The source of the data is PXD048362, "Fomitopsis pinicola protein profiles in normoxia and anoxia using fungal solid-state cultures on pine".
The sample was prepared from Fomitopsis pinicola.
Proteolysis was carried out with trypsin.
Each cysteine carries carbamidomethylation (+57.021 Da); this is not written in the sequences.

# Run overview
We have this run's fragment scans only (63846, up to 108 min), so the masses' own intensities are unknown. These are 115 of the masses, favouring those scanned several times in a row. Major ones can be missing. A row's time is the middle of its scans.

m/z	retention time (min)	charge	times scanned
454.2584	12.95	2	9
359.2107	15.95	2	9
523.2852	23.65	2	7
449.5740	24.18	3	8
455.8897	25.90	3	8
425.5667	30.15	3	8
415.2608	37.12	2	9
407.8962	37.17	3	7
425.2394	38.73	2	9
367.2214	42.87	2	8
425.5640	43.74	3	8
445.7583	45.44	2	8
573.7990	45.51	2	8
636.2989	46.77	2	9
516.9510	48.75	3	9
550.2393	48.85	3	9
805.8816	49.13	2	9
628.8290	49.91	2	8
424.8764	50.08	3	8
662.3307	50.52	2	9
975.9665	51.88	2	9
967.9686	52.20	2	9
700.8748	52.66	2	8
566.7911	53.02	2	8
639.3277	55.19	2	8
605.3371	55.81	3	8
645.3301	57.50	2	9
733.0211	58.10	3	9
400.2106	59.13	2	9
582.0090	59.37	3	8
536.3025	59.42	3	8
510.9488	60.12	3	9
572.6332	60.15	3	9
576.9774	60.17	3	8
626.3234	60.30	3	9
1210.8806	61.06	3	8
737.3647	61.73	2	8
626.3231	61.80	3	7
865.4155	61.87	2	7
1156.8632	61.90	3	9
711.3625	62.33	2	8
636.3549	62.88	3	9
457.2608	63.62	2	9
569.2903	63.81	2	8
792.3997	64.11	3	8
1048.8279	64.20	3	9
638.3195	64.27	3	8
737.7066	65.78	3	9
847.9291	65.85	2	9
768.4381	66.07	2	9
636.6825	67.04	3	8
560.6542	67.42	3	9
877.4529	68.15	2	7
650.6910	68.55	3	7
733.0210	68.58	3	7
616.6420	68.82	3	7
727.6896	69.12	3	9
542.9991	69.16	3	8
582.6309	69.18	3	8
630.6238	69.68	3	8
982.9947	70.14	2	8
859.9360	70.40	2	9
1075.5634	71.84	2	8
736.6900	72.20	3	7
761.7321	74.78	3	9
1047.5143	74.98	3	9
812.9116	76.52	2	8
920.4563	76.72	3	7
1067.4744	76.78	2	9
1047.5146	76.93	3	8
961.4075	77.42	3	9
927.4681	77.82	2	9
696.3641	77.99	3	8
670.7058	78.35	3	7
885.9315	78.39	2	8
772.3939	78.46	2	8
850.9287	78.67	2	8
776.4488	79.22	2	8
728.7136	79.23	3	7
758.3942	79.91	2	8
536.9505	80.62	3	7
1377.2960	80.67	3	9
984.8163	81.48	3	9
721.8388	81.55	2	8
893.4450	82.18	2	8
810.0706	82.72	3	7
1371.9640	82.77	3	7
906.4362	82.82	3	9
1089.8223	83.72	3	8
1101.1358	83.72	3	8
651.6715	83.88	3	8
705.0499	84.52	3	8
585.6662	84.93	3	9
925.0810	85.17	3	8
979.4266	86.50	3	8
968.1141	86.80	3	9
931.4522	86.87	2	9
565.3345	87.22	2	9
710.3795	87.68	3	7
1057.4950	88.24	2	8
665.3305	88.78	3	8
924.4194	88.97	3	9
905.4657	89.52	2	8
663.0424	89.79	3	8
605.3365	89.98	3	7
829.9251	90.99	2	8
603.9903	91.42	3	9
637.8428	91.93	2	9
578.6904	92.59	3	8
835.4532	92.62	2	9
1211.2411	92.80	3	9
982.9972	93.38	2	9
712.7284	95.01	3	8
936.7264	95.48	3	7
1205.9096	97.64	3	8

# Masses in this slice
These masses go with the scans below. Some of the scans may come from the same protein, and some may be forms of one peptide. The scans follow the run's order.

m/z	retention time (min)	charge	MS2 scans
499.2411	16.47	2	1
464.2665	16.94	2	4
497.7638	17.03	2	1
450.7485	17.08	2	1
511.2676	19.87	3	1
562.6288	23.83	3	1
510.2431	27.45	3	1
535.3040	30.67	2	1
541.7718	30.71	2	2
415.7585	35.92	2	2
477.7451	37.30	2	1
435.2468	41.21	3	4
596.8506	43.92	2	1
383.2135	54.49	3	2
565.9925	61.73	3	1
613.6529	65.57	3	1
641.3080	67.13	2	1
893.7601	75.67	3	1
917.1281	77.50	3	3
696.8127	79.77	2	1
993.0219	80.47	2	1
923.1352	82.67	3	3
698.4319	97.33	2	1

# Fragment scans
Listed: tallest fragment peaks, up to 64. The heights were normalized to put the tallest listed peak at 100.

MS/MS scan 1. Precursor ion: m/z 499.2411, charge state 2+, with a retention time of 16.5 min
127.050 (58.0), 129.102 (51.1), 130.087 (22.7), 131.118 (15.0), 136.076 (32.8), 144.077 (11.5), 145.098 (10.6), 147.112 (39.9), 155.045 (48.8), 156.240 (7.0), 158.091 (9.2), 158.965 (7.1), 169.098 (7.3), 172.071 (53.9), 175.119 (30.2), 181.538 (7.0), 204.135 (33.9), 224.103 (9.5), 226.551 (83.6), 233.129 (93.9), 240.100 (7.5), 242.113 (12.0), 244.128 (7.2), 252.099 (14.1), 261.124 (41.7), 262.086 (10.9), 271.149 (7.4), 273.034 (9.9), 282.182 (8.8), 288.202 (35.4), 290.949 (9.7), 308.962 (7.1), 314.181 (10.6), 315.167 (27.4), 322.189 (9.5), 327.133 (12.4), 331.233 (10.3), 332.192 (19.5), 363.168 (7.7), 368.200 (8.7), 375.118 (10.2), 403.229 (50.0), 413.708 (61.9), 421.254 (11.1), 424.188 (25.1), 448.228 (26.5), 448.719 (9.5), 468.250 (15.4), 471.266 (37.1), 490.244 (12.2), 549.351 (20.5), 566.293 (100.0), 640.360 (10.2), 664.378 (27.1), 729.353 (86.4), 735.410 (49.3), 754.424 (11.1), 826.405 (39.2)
Peptide candidates:
1) GNPYYAQGK [very strong, 99%]
From: Glycoside hydrolase family 125 protein (FOMPIDRAFT_160163, S8EEV8, Fomitopsis schrenkii)
Peak assignments: 147.112 [y_1 +K] | 204.135 [y_2 +G] | 332.192 [y_3 +Q] | 403.229 [y_4 +A] | 566.293 [y_5 +Y] | 729.353 [y_6 +Y] | 826.405 [y_7 +P] | 413.708 [y_7++] | 172.071 [b_2 +GN] | 129.102 [y_1-H2O] | 130.087 [y_1-NH3] | 314.181 [y_3-H2O] | 315.167 [y_3-NH3] | 155.045 [b_2-NH3] | 252.099 [b_3-NH3] | 144.077 [a_2] | 233.129 [PY-CO internal] | 261.124 [PY internal] | 327.133 [YY internal] | 363.168 [YAQ internal] | 424.188 [PYY internal] | 136.076 [imm Y]

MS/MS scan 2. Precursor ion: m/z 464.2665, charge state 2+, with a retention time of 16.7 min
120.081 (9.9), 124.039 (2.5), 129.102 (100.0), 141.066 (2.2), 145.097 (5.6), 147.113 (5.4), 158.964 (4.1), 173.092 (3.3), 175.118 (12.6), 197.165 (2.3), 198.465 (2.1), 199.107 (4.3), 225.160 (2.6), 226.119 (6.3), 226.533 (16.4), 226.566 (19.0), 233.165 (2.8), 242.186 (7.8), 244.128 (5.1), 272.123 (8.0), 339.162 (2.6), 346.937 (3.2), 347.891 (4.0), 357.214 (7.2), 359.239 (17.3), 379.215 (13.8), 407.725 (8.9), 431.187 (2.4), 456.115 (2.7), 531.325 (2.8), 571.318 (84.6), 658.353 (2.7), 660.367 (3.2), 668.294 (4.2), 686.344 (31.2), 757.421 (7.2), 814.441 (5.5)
Peptide candidates:
1) LKDPDIAR [very strong, 99%]
From: Glycoside hydrolase family 125 protein (FOMPIDRAFT_160163, S8EEV8, Fomitopsis schrenkii)
Peak assignments: 175.118 [y_1 +R] | 359.239 [y_3 +IA] | 571.318 [y_5 +PD] | 686.344 [y_6 +D] | 814.441 [y_7 +K] | 407.725 [y_7++] | 242.186 [b_2 +LK] | 357.214 [b_3 +D] | 225.160 [b_2-NH3] | 244.128 [KD internal]

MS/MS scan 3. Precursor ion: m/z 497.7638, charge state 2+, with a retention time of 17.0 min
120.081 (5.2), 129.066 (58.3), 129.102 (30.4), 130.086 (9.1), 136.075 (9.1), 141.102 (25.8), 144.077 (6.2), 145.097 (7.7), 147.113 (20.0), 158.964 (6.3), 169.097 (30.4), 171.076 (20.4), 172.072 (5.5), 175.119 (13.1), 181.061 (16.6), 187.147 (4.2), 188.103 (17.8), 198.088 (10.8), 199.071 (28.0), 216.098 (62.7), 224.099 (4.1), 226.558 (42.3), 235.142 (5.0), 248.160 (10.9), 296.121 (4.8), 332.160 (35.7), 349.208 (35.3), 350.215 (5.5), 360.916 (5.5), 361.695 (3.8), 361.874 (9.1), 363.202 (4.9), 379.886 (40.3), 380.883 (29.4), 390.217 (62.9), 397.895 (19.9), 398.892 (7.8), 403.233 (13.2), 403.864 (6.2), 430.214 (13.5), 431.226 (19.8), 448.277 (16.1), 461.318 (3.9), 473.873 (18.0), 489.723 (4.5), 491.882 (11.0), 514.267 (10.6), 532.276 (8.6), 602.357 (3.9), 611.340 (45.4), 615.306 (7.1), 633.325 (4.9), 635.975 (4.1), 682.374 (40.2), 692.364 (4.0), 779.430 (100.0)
Peptide candidates:
1) TNPAYVTTK [very strong, 99%]
From: Glycoside hydrolase family 125 protein (FOMPIDRAFT_160163, S8EEV8, Fomitopsis schrenkii)
Peak assignments: 147.113 [y_1 +K] | 248.160 [y_2 +T] | 349.208 [y_3 +T] | 448.277 [y_4 +V] | 611.340 [y_5 +Y] | 682.374 [y_6 +A] | 779.430 [y_7 +P] | 390.217 [y_7++] | 216.098 [b_2 +TN] | 129.102 [y_1-H2O] | 130.086 [y_1-NH3] | 198.088 [b_2-H2O] | 199.071 [b_2-NH3] | 296.121 [b_3-NH3] | 188.103 [a_2] | 141.102 [PA-CO internal] | 169.097 [PA internal] | 332.160 [PAY internal] | 431.226 [PAYV internal] | 532.276 [PAYVT internal] | 633.325 [PAYVTT internal] | 136.075 [imm Y]

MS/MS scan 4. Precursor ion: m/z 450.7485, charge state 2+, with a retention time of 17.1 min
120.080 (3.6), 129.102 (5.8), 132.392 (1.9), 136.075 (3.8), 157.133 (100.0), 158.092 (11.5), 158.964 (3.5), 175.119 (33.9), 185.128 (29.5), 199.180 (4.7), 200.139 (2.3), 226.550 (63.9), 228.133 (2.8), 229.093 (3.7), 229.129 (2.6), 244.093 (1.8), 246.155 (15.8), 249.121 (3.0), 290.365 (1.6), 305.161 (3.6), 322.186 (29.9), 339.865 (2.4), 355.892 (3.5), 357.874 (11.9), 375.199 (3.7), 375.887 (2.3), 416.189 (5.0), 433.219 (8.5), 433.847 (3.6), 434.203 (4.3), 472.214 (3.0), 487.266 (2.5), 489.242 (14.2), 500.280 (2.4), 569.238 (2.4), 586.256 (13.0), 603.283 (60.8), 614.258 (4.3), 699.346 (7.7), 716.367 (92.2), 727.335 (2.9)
Peptide candidates:
1) AIINNEAR [very strong, 99%]
From: Glycoside hydrolase family 125 protein (FOMPIDRAFT_160163, S8EEV8, Fomitopsis schrenkii)
Peak assignments: 175.119 [y_1 +R] | 246.155 [y_2 +A] | 375.199 [y_3 +E] | 489.242 [y_4 +N] | 603.283 [y_5 +N] | 716.367 [y_6 +I] | 185.128 [b_2 +AI] | 158.092 [y_1-NH3] | 229.129 [y_2-NH3] | 472.214 [y_4-NH3] | 586.256 [y_5-NH3] | 699.346 [y_6-NH3] | 157.133 [a_2] | 200.139 [IN-CO internal] | 228.133 [IN internal] | 229.093 [NN internal] | 244.093 [NE internal]

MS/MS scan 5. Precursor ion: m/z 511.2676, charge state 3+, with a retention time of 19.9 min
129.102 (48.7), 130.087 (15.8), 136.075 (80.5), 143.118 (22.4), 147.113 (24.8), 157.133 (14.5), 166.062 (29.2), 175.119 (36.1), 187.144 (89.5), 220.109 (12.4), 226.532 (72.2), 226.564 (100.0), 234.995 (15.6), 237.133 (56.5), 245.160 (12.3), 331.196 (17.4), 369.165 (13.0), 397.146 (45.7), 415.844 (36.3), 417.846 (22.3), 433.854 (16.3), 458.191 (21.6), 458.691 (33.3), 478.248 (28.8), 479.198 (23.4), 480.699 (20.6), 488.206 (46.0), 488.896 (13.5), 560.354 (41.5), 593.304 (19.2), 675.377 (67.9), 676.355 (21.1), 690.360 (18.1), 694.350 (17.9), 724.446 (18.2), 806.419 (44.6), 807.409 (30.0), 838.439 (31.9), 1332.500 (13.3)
Peptide candidates:
1) VHIDQTYDASVKR [very strong, 99%]
From: Methyltransferase (FOMPIDRAFT_152766, S8DIJ4, Fomitopsis schrenkii)
Peak assignments: 175.119 [y_1 +R] | 245.160 [y_4++ +SVK] | 560.354 [y_5 +A] | 675.377 [y_6 +D] | 838.439 [y_7 +Y] | 237.133 [b_2 +VH] | 593.304 [b_5 +IDQ] | 694.350 [b_6 +T] | 136.075 [imm Y]

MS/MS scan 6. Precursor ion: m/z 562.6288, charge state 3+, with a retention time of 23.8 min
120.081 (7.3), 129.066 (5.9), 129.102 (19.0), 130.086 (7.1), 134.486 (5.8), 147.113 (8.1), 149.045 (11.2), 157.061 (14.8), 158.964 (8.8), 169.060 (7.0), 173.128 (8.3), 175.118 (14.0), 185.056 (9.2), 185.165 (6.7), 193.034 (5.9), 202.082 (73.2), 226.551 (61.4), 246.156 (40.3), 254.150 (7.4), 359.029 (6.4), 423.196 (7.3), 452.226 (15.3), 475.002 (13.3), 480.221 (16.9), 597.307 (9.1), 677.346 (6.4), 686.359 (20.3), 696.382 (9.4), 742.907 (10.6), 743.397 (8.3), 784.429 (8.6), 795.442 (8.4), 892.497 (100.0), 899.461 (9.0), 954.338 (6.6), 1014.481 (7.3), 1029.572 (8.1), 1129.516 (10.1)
Peptide candidates:
1) SNIGVDAHPVVVHDAR [very strong, 99%]
From: Methyltransferase (FOMPIDRAFT_152766, S8DIJ4, Fomitopsis schrenkii)
Peak assignments: 175.118 [y_1 +R] | 246.156 [y_2 +A] | 597.307 [y_5 +VHD] | 696.382 [y_6 +V] | 795.442 [y_7 +V] | 892.497 [y_8 +P] | 1029.572 [y_9 +H] | 686.359 [y_13++] | 742.907 [y_14++ +I] | 202.082 [b_2 +SN] | 677.346 [y_13-H2O++] | 185.056 [b_2-NH3] | 423.196 [VDAH internal]

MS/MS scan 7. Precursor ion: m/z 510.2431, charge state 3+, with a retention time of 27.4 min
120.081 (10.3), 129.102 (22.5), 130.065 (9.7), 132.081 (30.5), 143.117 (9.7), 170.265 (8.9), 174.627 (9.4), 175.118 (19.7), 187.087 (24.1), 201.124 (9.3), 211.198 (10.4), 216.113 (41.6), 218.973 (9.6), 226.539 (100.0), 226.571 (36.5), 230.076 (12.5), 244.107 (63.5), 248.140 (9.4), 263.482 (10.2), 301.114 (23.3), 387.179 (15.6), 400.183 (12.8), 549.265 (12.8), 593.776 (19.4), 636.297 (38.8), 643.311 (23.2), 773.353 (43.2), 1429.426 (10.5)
Peptide candidates:
1) GWVANDIHSESASR [strong, 90%]
From: Glycoside hydrolase family 92 protein (FOMPIDRAFT_161389, S8E8T9, Fomitopsis schrenkii)
Peak assignments: 175.118 [y_1 +R] | 549.265 [y_5] | 636.297 [y_6 +S] | 773.353 [y_7 +H] | 387.179 [y_7++] | 593.776 [y_11++] | 643.311 [y_12++ +V] | 244.107 [b_2 +GW] | 216.113 [a_2] | 230.076 [ND internal] | 301.114 [AND internal] | 400.183 [VAND internal]

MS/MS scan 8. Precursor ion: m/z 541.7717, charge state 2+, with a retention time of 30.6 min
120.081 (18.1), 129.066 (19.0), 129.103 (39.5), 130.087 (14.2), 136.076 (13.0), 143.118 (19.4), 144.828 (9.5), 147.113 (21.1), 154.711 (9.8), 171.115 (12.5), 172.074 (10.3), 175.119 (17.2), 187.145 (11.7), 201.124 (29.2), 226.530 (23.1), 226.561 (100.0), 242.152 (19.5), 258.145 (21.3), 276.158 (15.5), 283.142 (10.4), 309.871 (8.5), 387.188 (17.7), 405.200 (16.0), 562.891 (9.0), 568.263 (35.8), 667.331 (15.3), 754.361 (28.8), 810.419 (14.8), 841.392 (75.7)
Peptide candidates:
1) AGLSSVYEEK [very strong, 99%]
From: Glycoside hydrolase family 92 protein (FOMPIDRAFT_161389, S8E8T9, Fomitopsis schrenkii)
Peak assignments: 147.113 [y_1 +K] | 276.158 [y_2 +E] | 405.200 [y_3 +E] | 568.263 [y_4 +Y] | 667.331 [y_5 +V] | 754.361 [y_6 +S] | 841.392 [y_7 +S] | 129.066 [b_2 +AG] | 242.152 [b_3 +L] | 129.103 [y_1-H2O] | 130.087 [y_1-NH3] | 258.145 [y_2-H2O] | 387.188 [y_3-H2O] | 143.118 [GL-CO internal] | 171.115 [GL internal] | 201.124 [LS internal] | 136.076 [imm Y]

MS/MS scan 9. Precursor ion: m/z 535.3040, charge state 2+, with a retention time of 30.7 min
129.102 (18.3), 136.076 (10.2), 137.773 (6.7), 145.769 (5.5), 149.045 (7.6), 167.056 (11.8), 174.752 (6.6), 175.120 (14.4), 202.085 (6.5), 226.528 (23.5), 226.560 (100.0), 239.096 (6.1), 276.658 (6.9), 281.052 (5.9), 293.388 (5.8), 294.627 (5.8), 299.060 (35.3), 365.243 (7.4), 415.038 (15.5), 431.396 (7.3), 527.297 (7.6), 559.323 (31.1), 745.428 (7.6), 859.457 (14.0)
Peptide candidates:
1) IPNSVPISSR [strong, 90%]
From: Developmentally regulated GTP binding protein 1 (FOMPIDRAFT_89436, S8FNB8, Fomitopsis schrenkii)
Peak assignments: 175.120 [y_1 +R] | 559.323 [y_5] | 745.428 [y_7 +SV] | 859.457 [y_8 +N]

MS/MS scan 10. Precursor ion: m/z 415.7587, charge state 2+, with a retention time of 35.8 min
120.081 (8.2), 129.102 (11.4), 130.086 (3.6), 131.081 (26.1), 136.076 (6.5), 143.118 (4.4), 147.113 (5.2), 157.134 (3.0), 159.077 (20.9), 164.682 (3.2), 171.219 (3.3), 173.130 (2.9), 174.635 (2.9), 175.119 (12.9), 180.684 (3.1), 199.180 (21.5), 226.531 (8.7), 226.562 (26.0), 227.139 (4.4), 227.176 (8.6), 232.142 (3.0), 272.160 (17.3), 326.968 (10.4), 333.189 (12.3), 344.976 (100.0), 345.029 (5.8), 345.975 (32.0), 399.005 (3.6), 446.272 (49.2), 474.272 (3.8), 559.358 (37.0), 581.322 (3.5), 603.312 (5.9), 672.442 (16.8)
Peptide candidates: unidentified

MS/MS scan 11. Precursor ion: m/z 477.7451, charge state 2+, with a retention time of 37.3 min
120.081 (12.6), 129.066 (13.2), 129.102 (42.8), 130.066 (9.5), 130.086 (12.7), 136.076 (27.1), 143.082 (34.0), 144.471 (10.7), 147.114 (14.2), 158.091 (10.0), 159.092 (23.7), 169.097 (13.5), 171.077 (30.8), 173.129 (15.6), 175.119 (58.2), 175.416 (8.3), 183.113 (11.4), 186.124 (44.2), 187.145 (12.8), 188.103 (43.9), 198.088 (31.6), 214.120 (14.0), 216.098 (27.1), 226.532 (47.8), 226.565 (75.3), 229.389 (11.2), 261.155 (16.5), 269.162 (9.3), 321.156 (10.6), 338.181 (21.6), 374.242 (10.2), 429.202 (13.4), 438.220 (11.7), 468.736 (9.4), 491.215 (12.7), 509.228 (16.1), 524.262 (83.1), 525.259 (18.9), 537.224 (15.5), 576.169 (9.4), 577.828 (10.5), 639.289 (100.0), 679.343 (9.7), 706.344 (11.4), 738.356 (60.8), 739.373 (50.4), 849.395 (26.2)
Peptide candidates: unassigned

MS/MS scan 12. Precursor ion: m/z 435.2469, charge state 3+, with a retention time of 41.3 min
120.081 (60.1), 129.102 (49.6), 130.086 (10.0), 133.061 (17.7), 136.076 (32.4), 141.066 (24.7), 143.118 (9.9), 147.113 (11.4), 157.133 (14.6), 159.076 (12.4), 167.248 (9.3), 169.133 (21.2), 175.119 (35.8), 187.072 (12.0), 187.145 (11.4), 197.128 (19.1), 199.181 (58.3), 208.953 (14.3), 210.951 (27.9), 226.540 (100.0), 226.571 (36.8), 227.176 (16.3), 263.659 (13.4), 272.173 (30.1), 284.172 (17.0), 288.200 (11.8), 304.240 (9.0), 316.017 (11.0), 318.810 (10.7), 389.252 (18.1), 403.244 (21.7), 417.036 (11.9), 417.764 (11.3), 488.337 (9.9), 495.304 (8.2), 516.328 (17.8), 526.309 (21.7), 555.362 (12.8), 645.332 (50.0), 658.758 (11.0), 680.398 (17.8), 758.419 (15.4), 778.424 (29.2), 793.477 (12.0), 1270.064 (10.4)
Peptide candidates:
1) RVFIFDHTIR [very strong, 99%]
From: Methyltransferase (FOMPIDRAFT_152766, S8DIJ4, Fomitopsis schrenkii)
Peak assignments: 175.119 [y_1 +R] | 288.200 [y_2 +I] | 389.252 [y_3 +T] | 526.309 [y_4 +H] | 263.659 [y_4++] | 403.244 [b_3 +RVF] | 516.328 [b_4 +I] | 778.424 [b_6 +FD] | 120.081 [b_2-NH3++] | 488.337 [a_4]

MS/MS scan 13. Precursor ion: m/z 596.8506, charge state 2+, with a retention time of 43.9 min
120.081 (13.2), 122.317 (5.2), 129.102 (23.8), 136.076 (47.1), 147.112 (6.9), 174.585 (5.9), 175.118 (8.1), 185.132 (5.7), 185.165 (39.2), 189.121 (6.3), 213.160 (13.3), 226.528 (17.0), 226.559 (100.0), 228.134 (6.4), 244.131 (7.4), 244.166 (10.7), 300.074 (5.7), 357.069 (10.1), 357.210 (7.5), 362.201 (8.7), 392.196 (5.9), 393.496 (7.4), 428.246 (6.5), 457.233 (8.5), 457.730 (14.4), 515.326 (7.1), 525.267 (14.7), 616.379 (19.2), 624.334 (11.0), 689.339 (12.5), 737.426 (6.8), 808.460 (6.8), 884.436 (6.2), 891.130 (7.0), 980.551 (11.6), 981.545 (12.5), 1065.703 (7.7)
Peptide candidates:
1) IVTAAIVYTNK [very strong, 99%]
From: Acyltransferase (FOMPIDRAFT_146865, S8DL32, Fomitopsis schrenkii)
Peak assignments: 147.112 [y_1 +K] | 362.201 [y_3 +TN] | 525.267 [y_4 +Y] | 624.334 [y_5 +V] | 737.426 [y_6 +I] | 808.460 [y_7 +A] | 980.551 [y_9 +TA] | 213.160 [b_2 +IV] | 129.102 [y_1-H2O] | 244.131 [y_2-NH3] | 185.165 [a_2] | 136.076 [imm Y]

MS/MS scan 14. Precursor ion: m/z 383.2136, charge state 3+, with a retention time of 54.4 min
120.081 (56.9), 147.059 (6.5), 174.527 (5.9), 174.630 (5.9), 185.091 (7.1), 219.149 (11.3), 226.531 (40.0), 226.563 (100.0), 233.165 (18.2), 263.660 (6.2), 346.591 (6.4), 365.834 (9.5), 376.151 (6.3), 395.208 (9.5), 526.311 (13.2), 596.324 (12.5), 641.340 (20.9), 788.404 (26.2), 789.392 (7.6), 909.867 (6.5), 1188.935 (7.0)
Peptide candidates:
1) VFIFDHTIR [strong, 90%]
From: Methyltransferase (FOMPIDRAFT_152766, S8DIJ4, Fomitopsis schrenkii)
Peak assignments: 526.311 [y_4] | 263.660 [y_4++] | 641.340 [y_5 +D] | 788.404 [y_6 +F] | 219.149 [a_2] | 120.081 [imm F]

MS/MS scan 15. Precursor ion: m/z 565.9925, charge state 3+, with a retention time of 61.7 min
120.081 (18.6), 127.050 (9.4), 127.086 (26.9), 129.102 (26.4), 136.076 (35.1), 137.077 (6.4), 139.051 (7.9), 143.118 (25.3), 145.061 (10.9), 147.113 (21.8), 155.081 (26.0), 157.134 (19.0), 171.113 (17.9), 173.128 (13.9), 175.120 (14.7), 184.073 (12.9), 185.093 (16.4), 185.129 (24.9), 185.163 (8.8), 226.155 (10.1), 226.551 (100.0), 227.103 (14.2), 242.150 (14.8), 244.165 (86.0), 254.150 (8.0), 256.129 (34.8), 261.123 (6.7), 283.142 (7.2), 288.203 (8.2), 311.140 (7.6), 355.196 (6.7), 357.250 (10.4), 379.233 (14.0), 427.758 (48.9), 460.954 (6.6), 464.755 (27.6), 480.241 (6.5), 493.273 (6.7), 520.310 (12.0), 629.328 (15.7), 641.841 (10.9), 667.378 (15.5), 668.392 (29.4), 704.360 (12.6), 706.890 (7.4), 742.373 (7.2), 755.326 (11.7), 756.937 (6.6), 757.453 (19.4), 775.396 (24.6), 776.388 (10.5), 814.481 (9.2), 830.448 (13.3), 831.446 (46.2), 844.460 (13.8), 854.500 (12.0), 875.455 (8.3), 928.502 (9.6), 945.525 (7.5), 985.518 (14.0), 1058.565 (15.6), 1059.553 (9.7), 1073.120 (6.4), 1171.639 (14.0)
Peptide candidates:
1) LAVIQLDVSKPDEIR [strong, 90%]
From: NAD-binding protein (FOMPIDRAFT_150536, S8DMZ9, Fomitopsis schrenkii)
Peak assignments: 175.120 [y_1 +R] | 288.203 [y_2 +I] | 629.328 [y_5 +PDE] | 844.460 [y_7 +SK] | 1058.565 [y_9 +DV] | 1171.639 [y_10 +L] | 706.890 [y_12++ +IQ] | 185.129 [b_2 +LA] | 641.841 [y_11-NH3++] | 157.134 [a_2]

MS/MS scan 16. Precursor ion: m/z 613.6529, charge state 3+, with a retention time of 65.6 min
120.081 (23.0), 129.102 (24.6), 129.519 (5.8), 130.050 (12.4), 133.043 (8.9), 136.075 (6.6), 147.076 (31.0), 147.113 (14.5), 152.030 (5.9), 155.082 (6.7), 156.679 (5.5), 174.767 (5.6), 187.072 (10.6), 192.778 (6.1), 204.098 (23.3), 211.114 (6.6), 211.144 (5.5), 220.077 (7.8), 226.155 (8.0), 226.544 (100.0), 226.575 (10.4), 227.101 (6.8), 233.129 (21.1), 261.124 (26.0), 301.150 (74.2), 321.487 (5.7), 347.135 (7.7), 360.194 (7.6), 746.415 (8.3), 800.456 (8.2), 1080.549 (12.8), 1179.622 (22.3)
Peptide candidates:
1) KPHLIFNDDVPYVPGQ [strong, 90%]
From: Glycoside hydrolase family 125 protein (FOMPIDRAFT_160163, S8EEV8, Fomitopsis schrenkii)
Peak assignments: 147.076 [y_1 +Q] | 204.098 [y_2 +G] | 301.150 [y_3 +P] | 226.155 [b_2 +KP] | 1080.549 [b_9] | 1179.622 [b_10 +V] | 130.050 [y_1-NH3] | 187.072 [y_2-NH3] | 155.082 [PG internal] | 233.129 [PY-CO internal] | 261.124 [PY internal] | 360.194 [VPY internal] | 120.081 [imm F] | 136.075 [imm Y]

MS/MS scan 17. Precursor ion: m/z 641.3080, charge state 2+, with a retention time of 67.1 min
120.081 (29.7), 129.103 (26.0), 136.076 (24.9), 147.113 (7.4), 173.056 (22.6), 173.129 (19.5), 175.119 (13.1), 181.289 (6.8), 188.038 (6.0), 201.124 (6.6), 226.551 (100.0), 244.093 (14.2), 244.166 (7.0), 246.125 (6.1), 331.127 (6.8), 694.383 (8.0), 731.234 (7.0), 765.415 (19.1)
Peptide candidates:
1) DGASWAALEYAK [strong, 95%]
From: Acyltransferase (FOMPIDRAFT_146865, S8DL32, Fomitopsis schrenkii)
Peak assignments: 147.113 [y_1 +K] | 694.383 [y_6] | 765.415 [y_7 +A] | 173.056 [b_2 +DG] | 244.093 [b_3 +A] | 331.127 [b_4 +S] | 129.103 [y_1-H2O] | 201.124 [y_2-NH3] | 136.076 [imm Y]

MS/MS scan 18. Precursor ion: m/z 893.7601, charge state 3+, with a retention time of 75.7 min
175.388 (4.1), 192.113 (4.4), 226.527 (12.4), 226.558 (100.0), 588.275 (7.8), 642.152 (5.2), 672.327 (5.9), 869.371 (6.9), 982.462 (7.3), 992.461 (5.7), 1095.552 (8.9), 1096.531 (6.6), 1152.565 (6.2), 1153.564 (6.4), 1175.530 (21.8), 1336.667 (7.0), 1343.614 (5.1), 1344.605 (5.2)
Peptide candidates:
1) NPERQDEILGPSPAPSFAGYFCAR [strong, 90%]
From: Glycoside hydrolase family 92 protein (FOMPIDRAFT_161389, S8E8T9, Fomitopsis schrenkii)
Peak assignments: 1175.530 [y_10] | 588.275 [y_10++] | 1343.614 [y_12 +PA] | 869.371 [b_7] | 982.462 [b_8 +I] | 1095.552 [b_9 +L] | 1152.565 [b_10 +G] | 1336.667 [b_12 +PS] | 1153.564 [b_10 iso1]

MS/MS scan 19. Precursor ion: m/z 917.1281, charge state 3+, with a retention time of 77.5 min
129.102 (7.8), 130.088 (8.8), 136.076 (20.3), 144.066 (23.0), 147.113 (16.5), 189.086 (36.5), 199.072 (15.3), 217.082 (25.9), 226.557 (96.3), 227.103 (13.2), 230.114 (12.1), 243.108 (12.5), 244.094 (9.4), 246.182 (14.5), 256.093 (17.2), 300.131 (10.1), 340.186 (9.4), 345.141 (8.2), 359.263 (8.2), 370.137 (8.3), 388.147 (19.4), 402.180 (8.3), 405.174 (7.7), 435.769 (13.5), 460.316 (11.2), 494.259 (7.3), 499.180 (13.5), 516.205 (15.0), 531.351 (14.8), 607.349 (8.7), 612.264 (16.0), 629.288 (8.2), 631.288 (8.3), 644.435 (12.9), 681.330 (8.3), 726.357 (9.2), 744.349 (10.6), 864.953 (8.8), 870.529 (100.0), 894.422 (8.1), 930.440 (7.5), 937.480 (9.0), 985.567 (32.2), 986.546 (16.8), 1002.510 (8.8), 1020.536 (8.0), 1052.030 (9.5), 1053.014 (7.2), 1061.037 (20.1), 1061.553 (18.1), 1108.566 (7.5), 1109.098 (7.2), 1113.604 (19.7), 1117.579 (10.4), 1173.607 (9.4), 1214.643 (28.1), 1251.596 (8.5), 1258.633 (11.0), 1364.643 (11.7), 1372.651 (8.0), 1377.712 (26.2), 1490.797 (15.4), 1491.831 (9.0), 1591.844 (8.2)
Peptide candidates:
1) DTGNQLTQYHTLYTQDPELATLVK [very strong, 99%]
From: Glycoside hydrolase family 125 protein (FOMPIDRAFT_160163, S8EEV8, Fomitopsis schrenkii)
Peak assignments: 147.113 [y_1 +K] | 246.182 [y_2 +V] | 359.263 [y_3 +L] | 460.316 [y_4 +T] | 531.351 [y_5 +A] | 644.435 [y_6 +L] | 870.529 [y_8 +PE] | 435.769 [y_8++] | 985.567 [y_9 +D] | 1113.604 [y_10 +Q] | 1214.643 [y_11 +T] | 1377.712 [y_12 +Y] | 1490.797 [y_13 +L] | 1591.844 [y_14 +T] | 864.953 [y_15++ +H] | 1061.037 [y_18++ +TQY] | 1117.579 [y_19++ +L] | 217.082 [b_2 +DT] | 388.147 [b_4 +GN] | 516.205 [b_5 +Q] | 629.288 [b_6 +L] | 1372.651 [b_12] | 129.102 [y_1-H2O] | 130.088 [y_1-NH3] | 937.480 [y_16-H2O++] | 1052.030 [y_18-H2O++] | 1108.566 [y_19-H2O++] | 1258.633 [y_22-NH3++] | 199.072 [b_2-H2O] | 256.093 [b_3-H2O] | 370.137 [b_4-H2O] | 499.180 [b_5-NH3] | 612.264 [b_6-NH3] | 189.086 [a_2] | 227.103 [PE internal] | 230.114 [TQ internal] | 243.108 [NQ internal] | 244.094 [QD internal] | 300.131 [GNQ internal] | 340.186 [PEL internal] | 345.141 [TQD internal] | 402.180 [YHT internal] | 136.076 [imm Y]

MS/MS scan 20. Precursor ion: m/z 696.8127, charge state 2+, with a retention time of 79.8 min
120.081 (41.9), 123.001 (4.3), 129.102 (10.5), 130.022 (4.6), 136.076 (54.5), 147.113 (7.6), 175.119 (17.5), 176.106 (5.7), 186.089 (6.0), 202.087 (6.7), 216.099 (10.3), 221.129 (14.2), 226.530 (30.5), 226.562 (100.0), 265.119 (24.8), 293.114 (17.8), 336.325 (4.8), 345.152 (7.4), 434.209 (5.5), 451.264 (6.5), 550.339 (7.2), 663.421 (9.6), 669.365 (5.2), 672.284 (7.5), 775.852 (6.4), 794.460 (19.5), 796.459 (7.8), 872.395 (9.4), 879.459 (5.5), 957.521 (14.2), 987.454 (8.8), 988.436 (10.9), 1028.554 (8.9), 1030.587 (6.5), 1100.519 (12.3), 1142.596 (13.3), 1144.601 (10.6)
Peptide candidates:
1) YELDSLCSFMK [strong, 90%]
From: Glycoside hydrolase family 125 protein (FOMPIDRAFT_160163, S8EEV8, Fomitopsis schrenkii)
Peak assignments: 147.113 [y_1 +K] | 672.284 [y_5] | 872.395 [y_7 +SL] | 1100.519 [y_9 +LD] | 293.114 [b_2 +YE] | 129.102 [y_1-H2O] | 265.119 [a_2] | 120.081 [imm F] | 136.076 [imm Y]
Likely also present: FTNAYMLVYIR, 2+, precursor 695.86. Ions: 175.119 [y_1] | 451.264 [y_3] | 663.421 [y_5] | 794.460 [y_6] | 957.521 [y_7] | 1028.554 [y_8] | 1142.596 [y_9]

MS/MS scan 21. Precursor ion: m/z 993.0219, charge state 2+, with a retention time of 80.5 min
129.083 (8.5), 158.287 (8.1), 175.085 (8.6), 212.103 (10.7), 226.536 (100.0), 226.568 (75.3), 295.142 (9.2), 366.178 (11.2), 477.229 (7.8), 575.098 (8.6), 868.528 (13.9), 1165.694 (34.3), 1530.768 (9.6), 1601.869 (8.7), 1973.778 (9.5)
Peptide candidates:
1) NPTAASYDPSLPAEVLIAR [weak, 60%]
2) another sequence or form [weak, 40%]
From: Uncharacterized protein (FOMPIDRAFT_1025842, S8F0N3, Fomitopsis schrenkii), if the peptide is right
Peak assignments: 868.528 [y_8] | 1165.694 [y_11 +PSL] | 1601.869 [y_15] | 212.103 [b_2 +NP] | 295.142 [b_3-H2O] | 366.178 [b_4-H2O]

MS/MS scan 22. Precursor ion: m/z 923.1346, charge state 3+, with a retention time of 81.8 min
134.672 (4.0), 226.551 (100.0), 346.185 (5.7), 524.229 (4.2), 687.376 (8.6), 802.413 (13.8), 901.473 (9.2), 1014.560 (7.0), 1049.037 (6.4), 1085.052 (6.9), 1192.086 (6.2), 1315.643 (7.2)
Peptide candidates:
1) LSNADVAIREPNATADDLVDVIEGNR [strong, 90%]
From: Developmentally regulated GTP binding protein 1 (FOMPIDRAFT_89436, S8FNB8, Fomitopsis schrenkii)
Peak assignments: 346.185 [y_3 +GNR] | 687.376 [y_6 +VIE] | 802.413 [y_7 +D] | 901.473 [y_8 +V] | 1014.560 [y_9 +L] | 1315.643 [y_12 +ADD] | 1049.037 [y_19++]

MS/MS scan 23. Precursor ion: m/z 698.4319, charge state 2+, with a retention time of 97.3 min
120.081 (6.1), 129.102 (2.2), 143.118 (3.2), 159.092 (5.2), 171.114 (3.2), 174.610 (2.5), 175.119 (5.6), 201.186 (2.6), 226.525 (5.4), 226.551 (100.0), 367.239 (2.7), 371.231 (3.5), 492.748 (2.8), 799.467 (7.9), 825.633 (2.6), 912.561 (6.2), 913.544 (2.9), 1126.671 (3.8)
Peptide candidates:
1) GLVTLLDISPVLR [very strong, 99%]
From: F-box domain-containing protein (FOMPIDRAFT_110689, S8FFH0, Fomitopsis schrenkii)
Peak assignments: 175.119 [y_1 +R] | 799.467 [y_7] | 912.561 [y_8 +L] | 1126.671 [y_10 +TL] | 171.114 [b_2 +GL] | 371.231 [b_4 +VT] | 143.118 [a_2]

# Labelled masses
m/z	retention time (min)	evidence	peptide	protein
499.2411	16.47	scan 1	GNPYYAQGK	Glycoside hydrolase family 125 protein (S8EEV8)
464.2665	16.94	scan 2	LKDPDIAR	Glycoside hydrolase family 125 protein (S8EEV8)
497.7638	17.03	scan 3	TNPAYVTTK	Glycoside hydrolase family 125 protein (S8EEV8)
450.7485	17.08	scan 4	AIINNEAR	Glycoside hydrolase family 125 protein (S8EEV8)
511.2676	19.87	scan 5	VHIDQTYDASVKR	Methyltransferase (S8DIJ4)
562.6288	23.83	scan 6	SNIGVDAHPVVVHDAR	Methyltransferase (S8DIJ4)
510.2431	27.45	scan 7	GWVANDIHSESASR	Glycoside hydrolase family 92 protein (S8E8T9)
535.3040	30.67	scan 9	IPNSVPISSR	Developmentally regulated GTP binding protein 1 (S8FNB8)
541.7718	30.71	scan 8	AGLSSVYEEK	Glycoside hydrolase family 92 protein (S8E8T9)
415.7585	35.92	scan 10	unassigned	-
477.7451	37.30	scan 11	unassigned	-
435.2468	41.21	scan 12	RVFIFDHTIR	Methyltransferase (S8DIJ4)
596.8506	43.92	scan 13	IVTAAIVYTNK	Acyltransferase (S8DL32)
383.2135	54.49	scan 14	VFIFDHTIR	Methyltransferase (S8DIJ4)
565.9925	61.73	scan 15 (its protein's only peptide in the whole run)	LAVIQLDVSKPDEIR	NAD-binding protein (S8DMZ9) (rests on one peptide)
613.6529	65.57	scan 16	KPHLIFNDDVPYVPGQ	Glycoside hydrolase family 125 protein (S8EEV8)
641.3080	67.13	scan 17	DGASWAALEYAK	Acyltransferase (S8DL32)
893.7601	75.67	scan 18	NPERQDEILGPSPAPSFAGYFCAR	Glycoside hydrolase family 92 protein (S8E8T9)
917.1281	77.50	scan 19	DTGNQLTQYHTLYTQDPELATLVK	Glycoside hydrolase family 125 protein (S8EEV8)
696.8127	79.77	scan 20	YELDSLCSFMK	Glycoside hydrolase family 125 protein (S8EEV8)
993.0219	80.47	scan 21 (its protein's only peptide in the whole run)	NPTAASYDPSLPAEVLIAR (uncertain)	Uncharacterized protein (S8F0N3), if the peptide is right (rests on one peptide)
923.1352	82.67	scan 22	LSNADVAIREPNATADDLVDVIEGNR	Developmentally regulated GTP binding protein 1 (S8FNB8)
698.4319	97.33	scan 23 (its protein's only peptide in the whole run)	GLVTLLDISPVLR	F-box domain-containing protein (S8FFH0) (rests on one peptide)

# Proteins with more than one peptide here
- Scans 1, 2, 3, 4, 16, 19 and 20: 7 peptides of Glycoside hydrolase family 125 protein (FOMPIDRAFT_160163, S8EEV8, Fomitopsis schrenkii). These scans cover residues 73-80, 118-149, 195-205, 382-390, 397-405 and 489-504 of its 504 residues.
- Scans 5, 6, 12 and 14: 4 peptides of Methyltransferase (FOMPIDRAFT_152766, S8DIJ4, Fomitopsis schrenkii). These scans cover residues 43-58, 109-118 and 138-150 of its 281 residues.
- Scans 7, 8 and 18: 3 peptides of Glycoside hydrolase family 92 protein (FOMPIDRAFT_161389, S8E8T9, Fomitopsis schrenkii). These scans cover residues 228-251 and 496-519 of its 772 residues.
- Scans 9 and 22: 2 peptides of Developmentally regulated GTP binding protein 1 (FOMPIDRAFT_89436, S8FNB8, Fomitopsis schrenkii). These scans cover residues 213-238 and 264-273 of its 368 residues.
- Scans 13 and 17: 2 peptides of Acyltransferase (FOMPIDRAFT_146865, S8DL32, Fomitopsis schrenkii). These scans cover residues 135-146 and 164-174 of its 640 residues.